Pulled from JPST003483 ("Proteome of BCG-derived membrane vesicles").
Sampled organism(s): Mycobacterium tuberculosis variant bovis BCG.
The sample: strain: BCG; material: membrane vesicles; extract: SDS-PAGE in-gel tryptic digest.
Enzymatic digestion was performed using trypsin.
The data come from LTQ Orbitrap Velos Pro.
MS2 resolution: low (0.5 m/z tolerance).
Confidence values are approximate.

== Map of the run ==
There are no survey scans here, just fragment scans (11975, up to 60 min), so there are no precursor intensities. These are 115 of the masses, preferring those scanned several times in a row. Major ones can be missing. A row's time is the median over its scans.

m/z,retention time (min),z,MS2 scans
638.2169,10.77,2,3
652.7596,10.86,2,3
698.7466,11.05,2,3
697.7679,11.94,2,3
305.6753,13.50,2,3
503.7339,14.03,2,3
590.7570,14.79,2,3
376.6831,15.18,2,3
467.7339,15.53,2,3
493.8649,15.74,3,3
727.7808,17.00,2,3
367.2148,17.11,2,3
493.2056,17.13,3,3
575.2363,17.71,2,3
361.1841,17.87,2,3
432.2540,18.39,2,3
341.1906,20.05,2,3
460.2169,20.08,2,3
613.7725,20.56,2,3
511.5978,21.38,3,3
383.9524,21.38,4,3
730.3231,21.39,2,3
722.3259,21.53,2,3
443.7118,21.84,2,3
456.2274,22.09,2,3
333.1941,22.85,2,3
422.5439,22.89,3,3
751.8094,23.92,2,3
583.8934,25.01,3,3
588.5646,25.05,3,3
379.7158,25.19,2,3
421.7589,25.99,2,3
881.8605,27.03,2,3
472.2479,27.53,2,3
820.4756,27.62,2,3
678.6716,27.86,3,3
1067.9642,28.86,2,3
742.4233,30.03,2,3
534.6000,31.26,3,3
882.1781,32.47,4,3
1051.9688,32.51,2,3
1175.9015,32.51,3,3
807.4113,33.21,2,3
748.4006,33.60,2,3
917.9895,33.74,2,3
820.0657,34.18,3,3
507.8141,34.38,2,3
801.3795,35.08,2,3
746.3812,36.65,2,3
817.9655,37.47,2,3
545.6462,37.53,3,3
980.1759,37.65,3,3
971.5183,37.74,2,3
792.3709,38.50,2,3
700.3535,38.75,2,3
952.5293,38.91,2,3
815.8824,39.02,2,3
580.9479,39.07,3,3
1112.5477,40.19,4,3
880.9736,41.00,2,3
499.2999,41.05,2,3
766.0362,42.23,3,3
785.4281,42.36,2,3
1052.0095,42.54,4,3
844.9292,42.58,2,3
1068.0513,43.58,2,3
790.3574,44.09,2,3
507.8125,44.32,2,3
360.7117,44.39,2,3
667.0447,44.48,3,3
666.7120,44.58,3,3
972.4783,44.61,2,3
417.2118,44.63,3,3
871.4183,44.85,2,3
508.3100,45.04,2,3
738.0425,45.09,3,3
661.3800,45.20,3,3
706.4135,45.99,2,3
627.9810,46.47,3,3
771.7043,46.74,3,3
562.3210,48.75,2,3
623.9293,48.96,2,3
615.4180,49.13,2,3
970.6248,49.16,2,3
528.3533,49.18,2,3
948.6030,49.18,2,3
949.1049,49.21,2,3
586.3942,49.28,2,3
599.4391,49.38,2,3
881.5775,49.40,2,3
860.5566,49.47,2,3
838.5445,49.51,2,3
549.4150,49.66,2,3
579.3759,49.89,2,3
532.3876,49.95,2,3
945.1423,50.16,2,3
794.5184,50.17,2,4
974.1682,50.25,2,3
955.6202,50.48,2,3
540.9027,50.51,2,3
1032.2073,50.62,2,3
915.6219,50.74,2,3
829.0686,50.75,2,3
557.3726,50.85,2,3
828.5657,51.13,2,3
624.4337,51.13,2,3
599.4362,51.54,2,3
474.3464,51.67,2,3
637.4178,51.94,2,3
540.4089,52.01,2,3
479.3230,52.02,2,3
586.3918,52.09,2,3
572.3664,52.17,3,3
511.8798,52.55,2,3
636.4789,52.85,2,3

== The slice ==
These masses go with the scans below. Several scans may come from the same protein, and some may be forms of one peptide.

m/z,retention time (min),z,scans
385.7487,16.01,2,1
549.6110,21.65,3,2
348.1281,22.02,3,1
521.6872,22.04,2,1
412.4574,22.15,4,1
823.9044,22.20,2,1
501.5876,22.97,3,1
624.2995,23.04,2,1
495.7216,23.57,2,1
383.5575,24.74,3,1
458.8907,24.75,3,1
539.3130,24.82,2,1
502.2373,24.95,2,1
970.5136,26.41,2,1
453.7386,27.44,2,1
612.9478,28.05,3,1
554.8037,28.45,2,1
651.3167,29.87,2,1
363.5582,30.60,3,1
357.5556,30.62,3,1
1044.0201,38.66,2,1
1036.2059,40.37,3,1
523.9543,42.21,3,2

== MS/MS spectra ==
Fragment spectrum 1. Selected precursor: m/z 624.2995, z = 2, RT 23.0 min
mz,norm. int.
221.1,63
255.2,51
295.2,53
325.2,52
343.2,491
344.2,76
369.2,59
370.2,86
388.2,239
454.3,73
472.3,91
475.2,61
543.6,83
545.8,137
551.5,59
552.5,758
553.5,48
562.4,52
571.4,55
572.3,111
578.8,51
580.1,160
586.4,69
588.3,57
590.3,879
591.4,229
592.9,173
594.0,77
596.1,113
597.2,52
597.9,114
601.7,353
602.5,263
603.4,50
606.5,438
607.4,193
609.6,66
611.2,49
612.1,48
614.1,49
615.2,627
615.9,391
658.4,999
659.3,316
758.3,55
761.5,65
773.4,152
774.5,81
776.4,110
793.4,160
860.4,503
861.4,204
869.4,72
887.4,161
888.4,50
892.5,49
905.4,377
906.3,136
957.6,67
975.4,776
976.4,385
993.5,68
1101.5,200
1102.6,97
Interpretation: GSKDSDWEPVK
Estimated probability: 0.99
Source protein: Type 1 encapsulin shell protein (enc, I6WZG6)
Fragment matches: 658.4 (y5); 590.3 (b6); 975.4 (y8); 552.5 (y9²⁺); 615.2 (prec-H2O²⁺); 860.4 (y7); 343.2 (y3); 976.4 (y8 M+1); 905.4 (b8); 659.3 (y5 M+1); 388.2 (b4); 591.4 (b6 M+1); 861.4 (y7 M+1); 1101.5 (b10); 887.4 (b8-H2O); 773.4 (y6); 906.3 (b8 M+1); 596.1 (y10²⁺); 572.3 (b6-H2O); 776.4 (b7); 1102.6 (b10 M+1); 472.3 (y4); 370.2 (b4-H2O); 774.5 (y6 M+1); 454.3 (y4-H2O); 957.6 (y8-H2O); 475.2 (b5); 758.3 (b7-H2O); 325.2 (y3-H2O); 255.2 (b3-H2O)

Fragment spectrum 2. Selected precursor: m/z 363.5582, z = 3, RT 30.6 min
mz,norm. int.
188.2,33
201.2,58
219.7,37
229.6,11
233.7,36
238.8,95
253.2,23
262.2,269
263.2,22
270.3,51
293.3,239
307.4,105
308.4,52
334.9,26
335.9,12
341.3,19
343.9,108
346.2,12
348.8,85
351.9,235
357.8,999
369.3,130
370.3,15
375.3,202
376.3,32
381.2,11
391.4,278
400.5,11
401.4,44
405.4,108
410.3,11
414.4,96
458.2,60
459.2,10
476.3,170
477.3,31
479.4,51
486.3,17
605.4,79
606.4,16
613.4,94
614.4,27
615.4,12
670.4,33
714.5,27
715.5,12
Interpretation: LRVPFTLSR
Estimated probability: 0.99
Source protein: Type 1 encapsulin shell protein (enc, I6WZG6)
Fragment matches: 262.2 (y2); 351.9 (y6-H2O²⁺); 375.3 (y3); 476.3 (y4); 369.3 (b3); 405.4 (b7-H2O²⁺); 307.4 (b5²⁺); 414.4 (b7²⁺); 238.8 (y4²⁺); 613.4 (b5); 348.8 (b6-H2O²⁺); 605.4 (y5-H2O); 270.3 (b2); 479.4 (y8-H2O²⁺); 401.4 (y7-H2O²⁺); 233.7 (b4²⁺); 188.2 (y3²⁺); 376.3 (y3 M+1); 477.3 (y4 M+1); 614.4 (b5 M+1); 714.5 (b6); 253.2 (b2-NH3); 606.4 (y5-H2O M+1); 370.3 (b3 M+1); 715.5 (b6 M+1)

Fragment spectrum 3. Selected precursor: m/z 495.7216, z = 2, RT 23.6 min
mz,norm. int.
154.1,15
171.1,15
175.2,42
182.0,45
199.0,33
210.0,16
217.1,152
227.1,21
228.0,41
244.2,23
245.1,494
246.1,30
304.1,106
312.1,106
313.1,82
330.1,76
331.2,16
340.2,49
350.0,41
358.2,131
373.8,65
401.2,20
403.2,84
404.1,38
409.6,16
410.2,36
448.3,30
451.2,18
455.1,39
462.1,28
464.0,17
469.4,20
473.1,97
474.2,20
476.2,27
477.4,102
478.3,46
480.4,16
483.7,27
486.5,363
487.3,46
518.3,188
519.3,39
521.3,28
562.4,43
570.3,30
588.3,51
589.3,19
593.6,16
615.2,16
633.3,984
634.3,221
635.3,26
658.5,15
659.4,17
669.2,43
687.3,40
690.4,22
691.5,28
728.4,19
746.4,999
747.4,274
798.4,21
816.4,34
Interpretation: N[+0.9840]EIDDVER
Estimated probability: 0.98
Source protein: Type 1 encapsulin shell protein (enc, I6WZG6)
Fragment matches: 746.4 (y6); 633.3 (y5); 245.1 (b2); 486.5 (prec-H2O²⁺); 747.4 (y6 M+1); 634.3 (y5 M+1); 518.3 (y4); 217.1 (a2); 358.2 (b3); 304.1 (y2); 473.1 (b4); 403.2 (y3); 330.1 (a3); 373.8 (y6²⁺); 588.3 (b5); 340.2 (b3-H2O); 669.2 (b6-H2O); 175.2 (y1); 228.0 (b2-NH3); 687.3 (b6); 519.3 (y4 M+1); 816.4 (b7); 570.3 (b5-H2O); 227.1 (b2-H2O); 798.4 (b7-H2O); 474.2 (b4 M+1); 589.3 (b5 M+1)

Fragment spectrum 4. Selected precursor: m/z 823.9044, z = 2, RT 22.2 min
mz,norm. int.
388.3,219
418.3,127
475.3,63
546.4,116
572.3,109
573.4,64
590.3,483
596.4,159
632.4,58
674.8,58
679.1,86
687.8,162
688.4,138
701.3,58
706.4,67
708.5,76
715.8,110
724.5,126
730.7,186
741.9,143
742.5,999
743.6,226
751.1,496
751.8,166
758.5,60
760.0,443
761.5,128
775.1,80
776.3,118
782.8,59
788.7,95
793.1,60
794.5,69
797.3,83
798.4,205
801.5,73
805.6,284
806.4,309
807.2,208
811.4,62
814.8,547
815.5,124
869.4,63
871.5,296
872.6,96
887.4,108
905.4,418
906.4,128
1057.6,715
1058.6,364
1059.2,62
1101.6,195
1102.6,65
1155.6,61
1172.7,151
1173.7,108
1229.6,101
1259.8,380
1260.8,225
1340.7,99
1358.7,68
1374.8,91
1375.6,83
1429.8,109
Against scan 1, the neutral mass is about 399.21 Da heavier. Shared peaks include that scan's b4, b5, b6, b7, b8 and b10. Shifted by that mass: scan 1's y3 to 742.5 (y7 here), y4 to 871.5 (y8 here), y5 to 1057.6 (y9 here), y6 to 1172.7 (y10 here), y7 to 1259.8 (y11 here).
Interpretation: GSKDSDWEPVKEAAK
Estimated probability: 0.99
Source protein: Type 1 encapsulin shell protein (enc, I6WZG6)
Fragment matches: 742.5 (y7); 1057.6 (y9); 814.8 (prec-H2O²⁺); 751.1 (b14²⁺); 590.3 (b6); 905.4 (b8); 1259.8 (y11); 1058.6 (y9 M+1); 871.5 (y8); 743.6 (y7 M+1); 1260.8 (y11 M+1); 388.3 (b4); 1101.6 (b10); 687.8 (y12²⁺); 1172.7 (y10); 906.4 (b8 M+1); 418.3 (y4); 724.5 (y7-H2O); 776.3 (b7); 546.4 (y5); 572.3 (b6-H2O); 1429.8 (b13); 1173.7 (y10 M+1); 887.4 (b8-H2O); 1229.6 (b11); 1340.7 (b12-H2O); 872.6 (y8 M+1); 1374.8 (y12); 1375.6 (y12 M+1); 1358.7 (b12); 1102.6 (b10 M+1); 475.3 (b5); 1155.6 (y10-NH3); 758.5 (b7-H2O)

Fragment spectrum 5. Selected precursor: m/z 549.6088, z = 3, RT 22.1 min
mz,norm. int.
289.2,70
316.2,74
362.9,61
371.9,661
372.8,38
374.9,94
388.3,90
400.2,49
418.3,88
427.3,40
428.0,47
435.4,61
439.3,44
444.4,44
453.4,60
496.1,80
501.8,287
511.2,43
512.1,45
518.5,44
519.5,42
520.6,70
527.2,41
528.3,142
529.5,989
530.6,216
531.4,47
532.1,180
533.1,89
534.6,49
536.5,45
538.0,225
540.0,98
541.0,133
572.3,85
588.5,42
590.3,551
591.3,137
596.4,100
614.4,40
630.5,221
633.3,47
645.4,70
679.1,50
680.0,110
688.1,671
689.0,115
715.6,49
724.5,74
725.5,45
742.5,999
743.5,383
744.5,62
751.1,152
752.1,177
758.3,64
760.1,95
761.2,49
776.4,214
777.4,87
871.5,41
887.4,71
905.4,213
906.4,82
The same neutral mass as scan 4, at another charge and at about the same time. The peaks in common include scan 4's b6, b7, b8, b14²⁺, y4, y7, y8 and y12²⁺.
Interpretation: GSKDSDWEPVKEAAK
Estimated probability: 0.99
Source protein: Type 1 encapsulin shell protein (enc, I6WZG6)
Fragment matches: 742.5 (y7); 529.5 (y9²⁺); 688.1 (y12²⁺); 371.9 (y7²⁺); 590.3 (b6); 743.5 (y7 M+1); 501.8 (b9²⁺ or y13³⁺); 630.5 (y11²⁺); 776.4 (b7); 905.4 (b8); 752.1 (y13²⁺); 751.1 (b14²⁺); 528.3 (y5-H2O); 591.3 (b6 M+1); 680.0 (b12²⁺); 388.3 (b4); 418.3 (y4); 777.4 (b7 M+1); 572.3 (b6-H2O); 906.4 (b8 M+1); 724.5 (y7-H2O); 887.4 (b8-H2O); 645.4 (y6); 289.2 (y3); 758.3 (b7-H2O); 400.2 (y4-H2O); 725.5 (y7-H2O M+1); 871.5 (y8)

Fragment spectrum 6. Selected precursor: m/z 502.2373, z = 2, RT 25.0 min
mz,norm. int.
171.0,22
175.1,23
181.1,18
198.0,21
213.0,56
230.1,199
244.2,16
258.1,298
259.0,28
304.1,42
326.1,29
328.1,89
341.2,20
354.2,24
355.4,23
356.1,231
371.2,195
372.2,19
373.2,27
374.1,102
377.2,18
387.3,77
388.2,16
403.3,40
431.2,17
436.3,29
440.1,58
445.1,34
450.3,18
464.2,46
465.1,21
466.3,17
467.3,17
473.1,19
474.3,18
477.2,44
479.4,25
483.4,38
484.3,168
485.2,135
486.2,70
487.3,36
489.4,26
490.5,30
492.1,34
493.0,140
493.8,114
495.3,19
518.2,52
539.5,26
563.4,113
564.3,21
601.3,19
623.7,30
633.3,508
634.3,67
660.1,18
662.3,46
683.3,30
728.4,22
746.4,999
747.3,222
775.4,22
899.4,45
Relative to scan 3, this peptide measures about 13.03 Da heavier. The peaks in common include scan 3's y1, y2, y3, y4, y5, y6 and y6²⁺. Shifted by that mass: that scan's b2 to 258.1, b3 to 371.2, b4 to 486.2, b5 to 601.3.
Interpretation: NE[+14.0157]IDDVER
Estimated probability: 0.90
Source protein: Type 1 encapsulin shell protein (enc, I6WZG6)
Fragment matches: 746.4 (y6); 633.3 (y5); 258.1 (b2); 747.3 (y6 M+1); 230.1 (a2); 371.2 (b3); 493.0 (prec-H2O²⁺); 374.1 (y6²⁺); 486.2 (b4); 634.3 (y5 M+1); 518.2 (y4); 304.1 (y2); 403.3 (y3); 683.3 (b6-NH3); 354.2 (b3-NH3); 175.1 (y1); 728.4 (y6-H2O); 601.3 (b5); 372.2 (b3 M+1)

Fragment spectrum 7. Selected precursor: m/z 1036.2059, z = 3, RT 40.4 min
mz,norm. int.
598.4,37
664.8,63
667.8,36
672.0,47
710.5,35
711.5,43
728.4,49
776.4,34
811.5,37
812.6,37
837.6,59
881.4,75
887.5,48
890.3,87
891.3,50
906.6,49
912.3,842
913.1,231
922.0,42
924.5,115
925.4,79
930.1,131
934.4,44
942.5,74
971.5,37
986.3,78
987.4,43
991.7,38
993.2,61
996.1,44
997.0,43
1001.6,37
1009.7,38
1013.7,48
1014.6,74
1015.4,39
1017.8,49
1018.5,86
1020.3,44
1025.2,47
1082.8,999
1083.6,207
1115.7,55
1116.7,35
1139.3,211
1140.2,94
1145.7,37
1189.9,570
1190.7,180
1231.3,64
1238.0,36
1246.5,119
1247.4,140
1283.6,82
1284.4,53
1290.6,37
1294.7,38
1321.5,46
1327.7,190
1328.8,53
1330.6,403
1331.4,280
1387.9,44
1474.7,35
Interpretation: SASSNPALTLPEDPREIPDVISQ[+0.9840]ALSELR
Estimated probability: 0.80
Source protein: Type 1 encapsulin shell protein (enc, I6WZG6), if the peptide is right
Fragment matches: 1082.8 (y19²⁺); 912.3 (y16²⁺); 1189.9 (y21²⁺); 1330.6 (y24²⁺); 1139.3 (y20²⁺); 1246.5 (y22²⁺); 924.5 (b10-H2O); 890.3 (b17²⁺); 1283.6 (b13); 942.5 (b10); 1284.4 (b13 M+1); 728.4 (b8); 1387.9 (y25²⁺); 996.1 (b19²⁺); 1145.7 (b22²⁺); 1474.7 (y27²⁺)

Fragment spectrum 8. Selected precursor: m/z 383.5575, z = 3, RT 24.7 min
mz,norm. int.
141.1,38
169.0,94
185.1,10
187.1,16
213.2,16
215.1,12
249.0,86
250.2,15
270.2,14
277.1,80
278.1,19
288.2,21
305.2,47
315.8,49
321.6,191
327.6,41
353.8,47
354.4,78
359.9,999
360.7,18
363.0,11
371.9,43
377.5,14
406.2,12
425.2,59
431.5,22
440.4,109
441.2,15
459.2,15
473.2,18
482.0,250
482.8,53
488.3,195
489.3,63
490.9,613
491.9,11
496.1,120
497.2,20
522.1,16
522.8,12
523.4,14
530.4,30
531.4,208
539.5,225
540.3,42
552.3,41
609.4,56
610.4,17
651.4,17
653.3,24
Interpretation: APTNGVIAHLR
Estimated probability: 0.99
Source protein: Type 1 encapsulin shell protein (enc, I6WZG6)
Fragment matches: 359.9 (y10³⁺); 490.9 (y9²⁺); 539.5 (y10²⁺); 496.1 (y4); 440.4 (y8²⁺); 169.0 (b2); 425.2 (y3); 609.4 (y5); 305.2 (y5²⁺); 540.3 (b6); 141.1 (a2); 530.4 (y10-H2O²⁺); 653.3 (b7); 288.2 (y2); 497.2 (y4 M+1); 610.4 (y5 M+1)

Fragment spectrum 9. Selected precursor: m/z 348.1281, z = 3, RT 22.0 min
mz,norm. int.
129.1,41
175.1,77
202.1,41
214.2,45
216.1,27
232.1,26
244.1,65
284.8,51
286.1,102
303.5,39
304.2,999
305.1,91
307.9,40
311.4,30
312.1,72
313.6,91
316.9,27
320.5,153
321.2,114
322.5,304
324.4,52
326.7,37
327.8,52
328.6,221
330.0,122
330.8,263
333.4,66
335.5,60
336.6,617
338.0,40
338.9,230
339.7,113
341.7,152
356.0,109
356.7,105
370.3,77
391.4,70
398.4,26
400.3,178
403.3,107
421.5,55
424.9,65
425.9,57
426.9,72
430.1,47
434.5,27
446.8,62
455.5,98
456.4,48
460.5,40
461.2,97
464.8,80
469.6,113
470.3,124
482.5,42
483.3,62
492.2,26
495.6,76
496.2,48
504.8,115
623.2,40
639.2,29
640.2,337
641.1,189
Relative to scan 6, the neutral mass is about 38.90 Da heavier. Recurring here: that scan's y1, y2 and y3. Moved by the same mass: that scan's b5 to 640.2.
Interpretation: NEIDDVER + an iron(III) ion in place of three protons (+52.911 Da) (site open)
Estimated probability: 0.90
Source protein: Type 1 encapsulin shell protein (enc, I6WZG6)
Fragment matches: 304.2 (y2); 640.2 (b5); 400.3 (y6²⁺); 320.5 (b5²⁺); 403.3 (y3); 286.1 (y4²⁺ or y2-H2O); 175.1 (y1); 244.1 (b2); 216.1 (a2)

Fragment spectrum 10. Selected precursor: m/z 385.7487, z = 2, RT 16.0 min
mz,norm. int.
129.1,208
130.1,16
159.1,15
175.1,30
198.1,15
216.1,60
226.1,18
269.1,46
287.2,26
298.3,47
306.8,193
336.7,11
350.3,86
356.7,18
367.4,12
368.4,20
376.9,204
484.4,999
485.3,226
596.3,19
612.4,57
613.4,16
Interpretation: ASKPLVR
Estimated probability: 0.98
Source protein: Type 1 encapsulin shell protein (enc, I6WZG6)
Fragment matches: 484.4 (y4); 485.3 (y4 M+1); 376.9 (prec-H2O²⁺); 306.8 (y5²⁺); 350.3 (y6²⁺); 612.4 (y5); 269.1 (b3-H2O); 175.1 (y1); 287.2 (b3); 596.3 (b6); 613.4 (y5 M+1); 159.1 (b2)

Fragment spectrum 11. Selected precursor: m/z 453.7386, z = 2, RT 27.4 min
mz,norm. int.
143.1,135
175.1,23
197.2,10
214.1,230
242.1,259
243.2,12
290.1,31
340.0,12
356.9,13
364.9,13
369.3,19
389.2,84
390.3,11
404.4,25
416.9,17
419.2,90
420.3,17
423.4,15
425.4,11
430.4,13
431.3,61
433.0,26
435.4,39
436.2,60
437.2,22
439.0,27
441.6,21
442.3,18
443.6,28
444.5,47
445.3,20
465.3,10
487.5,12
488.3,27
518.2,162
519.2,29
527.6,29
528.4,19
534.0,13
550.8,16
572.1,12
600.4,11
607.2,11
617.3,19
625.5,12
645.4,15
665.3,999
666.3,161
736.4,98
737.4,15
Interpretation: [+57.0215]-LAFVEDR
Estimated probability: 0.85
Source protein: Type 1 encapsulin shell protein (enc, I6WZG6)
Fragment matches: 665.3 (y5); 242.1 (b2); 214.1 (a2); 518.2 (y4); 666.3 (y5 M+1); 143.1 (a1); 736.4 (y6); 419.2 (y3); 389.2 (b3); 290.1 (y2); 519.2 (y4 M+1); 488.3 (b4); 175.1 (y1); 420.3 (y3 M+1); 737.4 (y6 M+1); 390.3 (b3 M+1)

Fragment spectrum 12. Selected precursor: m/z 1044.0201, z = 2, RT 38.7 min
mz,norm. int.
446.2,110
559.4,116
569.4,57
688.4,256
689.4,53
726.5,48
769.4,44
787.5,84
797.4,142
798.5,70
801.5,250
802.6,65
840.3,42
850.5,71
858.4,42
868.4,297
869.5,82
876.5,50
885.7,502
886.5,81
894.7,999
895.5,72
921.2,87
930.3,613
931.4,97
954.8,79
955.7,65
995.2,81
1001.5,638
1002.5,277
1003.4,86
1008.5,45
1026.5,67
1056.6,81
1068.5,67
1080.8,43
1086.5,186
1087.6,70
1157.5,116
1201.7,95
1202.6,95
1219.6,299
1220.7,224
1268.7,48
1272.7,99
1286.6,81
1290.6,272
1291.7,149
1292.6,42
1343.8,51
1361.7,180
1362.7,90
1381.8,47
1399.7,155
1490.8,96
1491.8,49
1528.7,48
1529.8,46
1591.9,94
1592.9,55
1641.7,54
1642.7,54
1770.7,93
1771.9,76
Interpretation: DLAPVTEAAW[+31.9898]AEIELEAAR
Estimated probability: 0.90
Source protein: Type 1 encapsulin shell protein (enc, I6WZG6)
Fragment matches: 894.7 (y16²⁺); 1001.5 (y9); 930.3 (y17²⁺); 885.7 (y16-H2O²⁺); 1219.6 (y10); 868.4 (b9); 1002.5 (y9 M+1); 1290.6 (y11); 688.4 (y6); 801.5 (y7); 1220.7 (y10 M+1); 1086.5 (b10); 1361.7 (y12); 1399.7 (b13); 1291.7 (y11 M+1); 797.4 (b8); 559.4 (y5); 1157.5 (b11); 446.2 (y4); 1272.7 (y11-H2O); 1490.8 (y13); 1202.6 (y10-NH3); 1201.7 (y10-H2O); 1591.9 (y14); 1362.7 (y12 M+1); 787.5 (y14-H2O²⁺); 869.5 (b9 M+1); 1286.6 (b12); 850.5 (b9-H2O); 1087.6 (b10 M+1); 798.5 (b8 M+1); 1068.5 (b10-H2O); 802.6 (y7 M+1); 569.4 (a6); 1592.9 (y14 M+1); 1641.7 (b15); 1642.7 (b15 M+1); 689.4 (y6 M+1); 1343.8 (y12-H2O); 1491.8 (y13 M+1); 726.5 (b7); 1528.7 (b14); 1268.7 (b12-H2O); 1381.8 (b13-H2O); 1529.8 (b14 M+1); 769.4 (a8)

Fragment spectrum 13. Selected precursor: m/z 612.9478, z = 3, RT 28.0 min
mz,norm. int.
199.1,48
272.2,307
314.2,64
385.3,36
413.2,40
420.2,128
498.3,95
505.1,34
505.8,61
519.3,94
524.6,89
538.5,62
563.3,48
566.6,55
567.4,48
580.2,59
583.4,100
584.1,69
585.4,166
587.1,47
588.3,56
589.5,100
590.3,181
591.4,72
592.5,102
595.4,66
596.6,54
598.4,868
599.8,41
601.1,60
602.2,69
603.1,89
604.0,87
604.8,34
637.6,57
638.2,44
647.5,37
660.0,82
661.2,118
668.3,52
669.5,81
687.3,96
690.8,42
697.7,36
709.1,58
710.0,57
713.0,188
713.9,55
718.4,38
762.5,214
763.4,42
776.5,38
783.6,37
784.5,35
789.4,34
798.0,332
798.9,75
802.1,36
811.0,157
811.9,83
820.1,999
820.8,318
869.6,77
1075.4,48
Interpretation: VVDVSDPGGPVTAAVSTGR + an iron(III) ion in place of three protons (+52.911 Da) (site open)
Estimated probability: 0.90
Source protein: Type 1 encapsulin shell protein (enc, I6WZG6)
Fragment matches: 820.1 (y17²⁺); 762.5 (y16²⁺ or y8); 713.0 (y15²⁺); 590.3 (y6); 585.4 (y13²⁺); 811.0 (y17-H2O²⁺); 420.2 (y4); 519.3 (y5); 660.0 (b14²⁺); 669.5 (y14²⁺); 869.6 (y18²⁺); 591.4 (y6 M+1); 314.2 (b3); 668.3 (b6); 199.1 (b2); 1075.4 (b11); 413.2 (b4); 385.3 (a4)

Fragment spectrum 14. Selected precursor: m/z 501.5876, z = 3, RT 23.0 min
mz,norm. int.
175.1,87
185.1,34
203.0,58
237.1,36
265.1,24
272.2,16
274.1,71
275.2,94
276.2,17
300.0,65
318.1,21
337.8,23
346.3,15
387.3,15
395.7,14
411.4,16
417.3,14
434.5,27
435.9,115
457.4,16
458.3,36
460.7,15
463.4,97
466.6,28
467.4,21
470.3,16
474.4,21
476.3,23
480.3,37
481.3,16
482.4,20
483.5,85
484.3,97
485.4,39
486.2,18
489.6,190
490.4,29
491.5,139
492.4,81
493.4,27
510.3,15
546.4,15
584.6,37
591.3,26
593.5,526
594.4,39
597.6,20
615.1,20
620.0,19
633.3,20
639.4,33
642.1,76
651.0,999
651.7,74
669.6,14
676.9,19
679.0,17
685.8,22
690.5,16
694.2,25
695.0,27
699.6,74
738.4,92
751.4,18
Interpretation: DSDWEPVKEAAKK
Estimated probability: 0.99
Source protein: Type 1 encapsulin shell protein (enc, I6WZG6)
Fragment matches: 651.0 (y11²⁺); 593.5 (y10²⁺); 491.5 (y9-H2O²⁺); 435.9 (y8²⁺); 463.4 (y12³⁺); 275.2 (y2); 175.1 (a2); 203.0 (b2); 185.1 (b2-H2O); 337.8 (y6²⁺); 318.1 (b3)

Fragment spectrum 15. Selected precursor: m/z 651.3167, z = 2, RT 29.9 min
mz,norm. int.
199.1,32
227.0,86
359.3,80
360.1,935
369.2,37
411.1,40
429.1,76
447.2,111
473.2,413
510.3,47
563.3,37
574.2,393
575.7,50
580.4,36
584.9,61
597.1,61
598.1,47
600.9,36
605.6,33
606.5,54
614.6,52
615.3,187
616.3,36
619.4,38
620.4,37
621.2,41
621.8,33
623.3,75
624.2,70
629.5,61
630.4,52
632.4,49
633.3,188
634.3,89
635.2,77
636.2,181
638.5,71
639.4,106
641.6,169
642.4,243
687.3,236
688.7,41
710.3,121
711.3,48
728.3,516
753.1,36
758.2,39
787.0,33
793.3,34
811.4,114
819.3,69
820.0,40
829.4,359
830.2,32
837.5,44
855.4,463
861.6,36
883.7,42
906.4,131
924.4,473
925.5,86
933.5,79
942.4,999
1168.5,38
Interpretation: SASSNPALTLPED
Estimated probability: 0.99
Source protein: Type 1 encapsulin shell protein (enc, I6WZG6)
Fragment matches: 942.4 (b10); 360.1 (y3); 728.3 (b8); 924.4 (b10-H2O); 855.4 (y8); 473.2 (y4); 574.2 (y5); 829.4 (b9); 642.4 (prec-H2O²⁺); 687.3 (y6); 615.3 (b7); 710.3 (b8-H2O); 811.4 (b9-H2O); 447.2 (b5); 925.5 (b10-H2O M+1); 429.1 (b5-H2O); 1168.5 (b12); 616.3 (b7 M+1); 830.2 (b9 M+1)

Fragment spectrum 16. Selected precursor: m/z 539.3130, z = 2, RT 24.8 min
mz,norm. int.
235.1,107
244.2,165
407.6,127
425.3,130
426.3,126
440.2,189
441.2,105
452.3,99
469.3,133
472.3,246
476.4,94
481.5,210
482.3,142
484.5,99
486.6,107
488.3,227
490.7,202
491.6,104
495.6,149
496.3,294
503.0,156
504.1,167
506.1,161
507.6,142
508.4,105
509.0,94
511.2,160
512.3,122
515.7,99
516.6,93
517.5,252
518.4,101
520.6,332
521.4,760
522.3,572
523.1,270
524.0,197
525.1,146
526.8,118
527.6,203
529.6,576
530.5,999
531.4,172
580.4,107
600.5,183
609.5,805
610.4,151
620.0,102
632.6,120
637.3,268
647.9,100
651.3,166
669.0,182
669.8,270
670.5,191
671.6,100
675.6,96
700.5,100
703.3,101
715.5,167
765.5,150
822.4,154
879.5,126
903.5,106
Relative to scan 8, the neutral mass is about 71.04 Da lighter. Recurring here: that scan's y3, y4 and y5. Moved by the same mass: that scan's b6 to 469.3 (b5 here).
Interpretation: PTNGVIAHLR
Estimated probability: 0.99
Source protein: Type 1 encapsulin shell protein (enc, I6WZG6)
Fragment matches: 530.5 (prec-H2O²⁺); 609.5 (y5); 496.3 (y4); 610.4 (y5 M+1); 765.5 (y7); 469.3 (b5); 425.3 (y3); 879.5 (y8); 903.5 (b9)

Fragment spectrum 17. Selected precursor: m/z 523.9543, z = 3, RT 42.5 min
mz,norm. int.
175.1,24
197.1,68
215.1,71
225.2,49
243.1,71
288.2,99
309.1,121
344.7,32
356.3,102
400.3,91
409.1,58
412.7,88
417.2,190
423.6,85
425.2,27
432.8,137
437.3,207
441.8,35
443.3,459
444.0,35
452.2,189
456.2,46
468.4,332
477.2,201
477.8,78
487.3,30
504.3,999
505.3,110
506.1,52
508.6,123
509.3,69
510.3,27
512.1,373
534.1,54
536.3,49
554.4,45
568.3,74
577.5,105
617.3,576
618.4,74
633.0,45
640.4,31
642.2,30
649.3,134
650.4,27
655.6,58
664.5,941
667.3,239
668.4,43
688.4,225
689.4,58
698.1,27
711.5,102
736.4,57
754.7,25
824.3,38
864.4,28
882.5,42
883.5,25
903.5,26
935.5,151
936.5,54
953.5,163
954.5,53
Interpretation: EIPDVISQALSELR
Estimated probability: 0.99
Source protein: Type 1 encapsulin shell protein (enc, I6WZG6)
Fragment matches: 504.3 (y4); 664.5 (y12²⁺); 617.3 (y5); 443.3 (y8-H2O²⁺); 468.4 (b9-H2O²⁺); 667.3 (b6); 688.4 (y6); 477.2 (b9²⁺); 417.2 (y3); 452.2 (y8²⁺); 953.5 (b9); 935.5 (b9-H2O); 432.8 (b8-H2O²⁺); 649.3 (b6-H2O); 508.6 (y9²⁺); 309.1 (y5²⁺); 505.3 (y4 M+1); 577.5 (b11²⁺); 288.2 (y2); 568.3 (b11-H2O²⁺); 618.4 (y5 M+1); 215.1 (a2); 243.1 (b2); 736.4 (b7-H2O); 936.5 (b9-H2O M+1); 954.5 (b9 M+1); 536.3 (b5-H2O); 225.2 (b2-H2O); 554.4 (b5); 668.4 (b6 M+1); 882.5 (b8); 441.8 (b8²⁺); 864.4 (b8-H2O); 650.4 (b6-H2O M+1); 903.5 (y8); 883.5 (b8 M+1); 175.1 (y1)

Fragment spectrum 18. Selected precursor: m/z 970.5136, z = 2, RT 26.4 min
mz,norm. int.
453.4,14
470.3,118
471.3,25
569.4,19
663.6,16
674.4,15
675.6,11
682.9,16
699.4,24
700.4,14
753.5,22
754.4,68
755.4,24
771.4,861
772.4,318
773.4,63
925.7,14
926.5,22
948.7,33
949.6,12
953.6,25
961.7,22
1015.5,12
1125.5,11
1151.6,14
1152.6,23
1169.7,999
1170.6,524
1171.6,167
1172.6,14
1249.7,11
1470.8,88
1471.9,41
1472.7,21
Interpretation: RVVDVSDPGGPVTAAVSTGR
Estimated probability: 0.90
Source protein: Type 1 encapsulin shell protein (enc, I6WZG6)
Fragment matches: 1169.7 (y13); 771.4 (b7); 1170.6 (y13 M+1); 772.4 (b7 M+1); 470.3 (b4); 1470.8 (y16); 754.4 (b7-NH3); 1471.9 (y16 M+1); 471.3 (b4 M+1); 755.4 (b7-NH3 M+1); 1152.6 (y13-NH3); 961.7 (prec-H2O²⁺); 753.5 (b7-H2O)

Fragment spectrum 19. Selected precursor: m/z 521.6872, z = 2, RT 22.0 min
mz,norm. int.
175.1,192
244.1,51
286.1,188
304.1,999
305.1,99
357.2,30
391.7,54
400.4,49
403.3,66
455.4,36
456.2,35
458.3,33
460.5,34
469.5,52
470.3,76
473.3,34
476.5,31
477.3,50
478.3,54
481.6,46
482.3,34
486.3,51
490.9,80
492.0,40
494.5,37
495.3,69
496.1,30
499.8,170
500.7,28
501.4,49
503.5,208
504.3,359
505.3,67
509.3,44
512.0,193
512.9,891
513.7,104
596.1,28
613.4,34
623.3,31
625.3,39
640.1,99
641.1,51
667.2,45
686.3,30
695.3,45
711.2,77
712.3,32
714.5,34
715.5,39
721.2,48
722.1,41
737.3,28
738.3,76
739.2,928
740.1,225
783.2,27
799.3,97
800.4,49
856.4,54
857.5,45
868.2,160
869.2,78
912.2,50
Same neutral mass as scan 9, at another charge and at about the same time. A modification may sit on another residue here, which would move the fragments between the two sites. The peaks in common include that scan's b2, b5, y1, y2 and y3.
Interpretation: NEIDDVER plus an iron(III) ion in place of three protons (+52.911 Da), site not determined
Estimated probability: 0.90
Source protein: Type 1 encapsulin shell protein (enc, I6WZG6)
Fragment matches: 304.1 (y2); 739.2 (b6); 512.9 (prec-H2O²⁺); 740.1 (b6 M+1); 175.1 (y1); 286.1 (y2-H2O); 868.2 (b7); 640.1 (b5); 799.3 (y6); 869.2 (b7 M+1); 711.2 (a6); 403.3 (y3); 641.1 (b5 M+1); 244.1 (b2); 800.4 (y6 M+1); 721.2 (b6-H2O); 357.2 (b3)

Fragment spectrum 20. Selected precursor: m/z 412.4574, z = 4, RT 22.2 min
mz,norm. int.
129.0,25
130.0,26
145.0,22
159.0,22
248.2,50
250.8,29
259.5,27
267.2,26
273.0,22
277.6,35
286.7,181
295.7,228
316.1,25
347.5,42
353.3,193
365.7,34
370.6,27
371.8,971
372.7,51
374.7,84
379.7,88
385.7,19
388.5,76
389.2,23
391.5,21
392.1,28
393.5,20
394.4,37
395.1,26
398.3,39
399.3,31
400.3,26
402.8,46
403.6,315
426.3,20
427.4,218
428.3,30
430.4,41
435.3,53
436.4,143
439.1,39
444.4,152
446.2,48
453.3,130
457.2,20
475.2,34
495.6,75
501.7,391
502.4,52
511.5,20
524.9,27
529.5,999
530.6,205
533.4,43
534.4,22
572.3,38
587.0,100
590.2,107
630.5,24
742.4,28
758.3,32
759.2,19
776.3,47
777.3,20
The same neutral mass as scan 5, in a different charge state and at about the same time. Recurring here: scan 5's b6, b7, y7, y7²⁺ and y9²⁺.
Interpretation: GSKDSDWEPVKEAAK
Estimated probability: 0.99
Source protein: Type 1 encapsulin shell protein (enc, I6WZG6)
Fragment matches: 529.5 (y9²⁺); 371.8 (y7²⁺); 501.7 (b9²⁺ or y13³⁺); 295.7 (b6²⁺); 427.4 (y8-H2O²⁺); 353.3 (y9³⁺); 444.4 (b8-H2O²⁺); 436.4 (y8²⁺); 453.3 (b8²⁺); 590.2 (b6); 587.0 (y10²⁺); 379.7 (b7-H2O²⁺); 776.3 (b7); 572.3 (b6-H2O); 475.2 (b5); 742.4 (y7); 145.0 (b2); 159.0 (immonium W); 777.3 (b7 M+1)

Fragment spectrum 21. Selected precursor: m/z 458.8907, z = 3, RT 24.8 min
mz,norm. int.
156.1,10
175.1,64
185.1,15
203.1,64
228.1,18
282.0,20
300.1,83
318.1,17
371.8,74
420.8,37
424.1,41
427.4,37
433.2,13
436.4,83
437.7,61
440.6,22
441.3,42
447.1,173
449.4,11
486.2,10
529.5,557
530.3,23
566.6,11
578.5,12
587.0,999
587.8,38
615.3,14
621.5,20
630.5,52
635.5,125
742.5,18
Against scan 14, the neutral mass is about 128.09 Da lighter. Recurring here: scan 14's b2. Moved by the same mass, divided by the ion's charge: that scan's y8²⁺ to 371.8 (y7²⁺ here), y10²⁺ to 529.5 (y9²⁺ here), y11²⁺ to 587.0 (y10²⁺ here), y12³⁺ to 420.8 (y11³⁺ here).
Interpretation: DSDWEPVKEAAK
Estimated probability: 0.90
Source protein: Type 1 encapsulin shell protein (enc, I6WZG6)
Fragment matches: 587.0 (y10²⁺); 529.5 (y9²⁺); 436.4 (y8²⁺); 300.1 (b3-H2O); 371.8 (y7²⁺); 175.1 (a2); 203.1 (b2); 630.5 (y11²⁺); 427.4 (y8-H2O²⁺); 420.8 (y11³⁺); 742.5 (y7)

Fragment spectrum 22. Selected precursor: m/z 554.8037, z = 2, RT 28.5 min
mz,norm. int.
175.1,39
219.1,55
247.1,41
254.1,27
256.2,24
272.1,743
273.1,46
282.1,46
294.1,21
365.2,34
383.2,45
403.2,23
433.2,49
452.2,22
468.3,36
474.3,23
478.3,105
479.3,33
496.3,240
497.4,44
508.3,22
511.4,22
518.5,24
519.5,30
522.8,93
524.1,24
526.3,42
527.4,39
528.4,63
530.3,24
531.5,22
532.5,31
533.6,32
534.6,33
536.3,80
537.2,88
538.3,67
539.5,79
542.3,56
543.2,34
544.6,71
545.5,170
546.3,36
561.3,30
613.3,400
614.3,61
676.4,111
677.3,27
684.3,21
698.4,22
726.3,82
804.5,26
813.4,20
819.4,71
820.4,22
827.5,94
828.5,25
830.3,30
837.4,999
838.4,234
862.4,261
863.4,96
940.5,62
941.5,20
Interpretation: PALTLPEDPR
Estimated probability: 0.99
Source protein: Type 1 encapsulin shell protein (enc, I6WZG6)
Fragment matches: 837.4 (b8); 272.1 (y2); 613.3 (y5); 496.3 (b5); 838.4 (b8 M+1); 545.5 (prec-H2O²⁺); 478.3 (b5-H2O); 827.5 (y7); 726.3 (y6); 819.4 (b8-H2O); 940.5 (y8); 614.3 (y5 M+1); 282.1 (b3); 383.2 (b4); 497.4 (b5 M+1); 175.1 (y1); 468.3 (a5); 365.2 (b4-H2O); 479.3 (b5-H2O M+1); 828.5 (y7 M+1); 820.4 (b8-H2O M+1); 941.5 (y8 M+1)

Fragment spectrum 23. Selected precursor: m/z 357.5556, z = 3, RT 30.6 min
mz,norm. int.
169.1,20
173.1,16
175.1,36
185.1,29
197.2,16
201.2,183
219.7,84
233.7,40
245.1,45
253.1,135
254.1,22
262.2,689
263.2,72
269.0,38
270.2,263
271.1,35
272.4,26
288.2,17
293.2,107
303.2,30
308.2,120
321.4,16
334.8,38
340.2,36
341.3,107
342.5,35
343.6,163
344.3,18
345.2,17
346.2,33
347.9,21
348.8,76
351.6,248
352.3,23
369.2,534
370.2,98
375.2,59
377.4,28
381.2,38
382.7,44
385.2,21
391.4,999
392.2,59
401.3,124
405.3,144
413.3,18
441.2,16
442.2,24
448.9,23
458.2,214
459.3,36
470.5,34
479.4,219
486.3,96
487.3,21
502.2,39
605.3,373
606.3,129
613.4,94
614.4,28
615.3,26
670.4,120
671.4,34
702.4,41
Relative to scan 2, the neutral mass is about 18.01 Da lighter. The peaks in common include scan 2's b2, b3, b4²⁺, b5, y2 and y3. Shifted by that mass, divided by the ion's charge: that scan's b7²⁺ to 405.3, y4 to 458.2.
Interpretation: LRVPFT[-18.0106]LSR
Estimated probability: 0.90
Source protein: Type 1 encapsulin shell protein (enc, I6WZG6)
Fragment matches: 262.2 (y2); 369.2 (b3); 605.3 (y5); 270.2 (b2); 479.4 (y8²⁺); 458.2 (y4); 405.3 (b7²⁺); 253.1 (b2-NH3); 606.3 (y5 M+1); 401.3 (y7²⁺); 341.3 (a3); 370.2 (b3 M+1); 613.4 (b5); 348.8 (b6²⁺); 375.2 (y3); 245.1 (y2-NH3); 702.4 (y6); 233.7 (b4²⁺); 459.3 (y4 M+1); 175.1 (y1); 303.2 (y5²⁺); 614.4 (b5 M+1)

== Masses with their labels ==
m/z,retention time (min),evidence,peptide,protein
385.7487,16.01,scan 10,ASKPLVR,enc
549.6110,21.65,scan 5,GSKDSDWEPVKEAAK,enc
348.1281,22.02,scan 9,NEIDDVER with an iron(III) ion in place of three protons (+52.911 Da) (unlocalised),enc
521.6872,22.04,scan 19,NEIDDVER + an iron(III) ion in place of three protons (+52.911 Da) (site open),enc
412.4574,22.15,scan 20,GSKDSDWEPVKEAAK,enc
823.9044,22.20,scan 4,GSKDSDWEPVKEAAK,enc
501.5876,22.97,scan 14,DSDWEPVKEAAKK,enc
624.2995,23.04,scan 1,GSKDSDWEPVK,enc
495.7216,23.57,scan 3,N[+0.9840]EIDDVER,enc
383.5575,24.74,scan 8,APTNGVIAHLR,enc
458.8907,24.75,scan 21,DSDWEPVKEAAK,enc
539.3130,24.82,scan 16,PTNGVIAHLR,enc
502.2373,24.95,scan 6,NE[+14.0157]IDDVER,enc
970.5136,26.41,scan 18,RVVDVSDPGGPVTAAVSTGR,enc
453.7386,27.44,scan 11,[+57.0215]-LAFVEDR,enc
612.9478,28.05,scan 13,VVDVSDPGGPVTAAVSTGR with an iron(III) ion in place of three protons (+52.911 Da) (unlocalised),enc
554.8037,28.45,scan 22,PALTLPEDPR,enc
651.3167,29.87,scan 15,SASSNPALTLPED,enc
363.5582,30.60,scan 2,LRVPFTLSR,enc
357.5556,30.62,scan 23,LRVPFT[-18.0106]LSR,enc
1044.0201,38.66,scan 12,DLAPVTEAAW[+31.9898]AEIELEAAR,enc
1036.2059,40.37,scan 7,SASSNPALTLPEDPREIPDVISQ[+0.9840]ALSELR (uncertain),"enc, if the peptide is right"
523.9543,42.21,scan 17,EIPDVISQALSELR,enc

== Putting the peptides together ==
- Scans 1, 2, 3, 4, 5, 6, 8, 9, 10, 11, 12, 13, 14, 15, 16, 17, 18, 19, 20, 21, 22 and 23: 16 peptides of Type 1 encapsulin shell protein (enc, I6WZG6). These scans cover residues 7-25, 35-54, 60-117 and 133-161 of its 265 residues. Scan 7 may belong here too.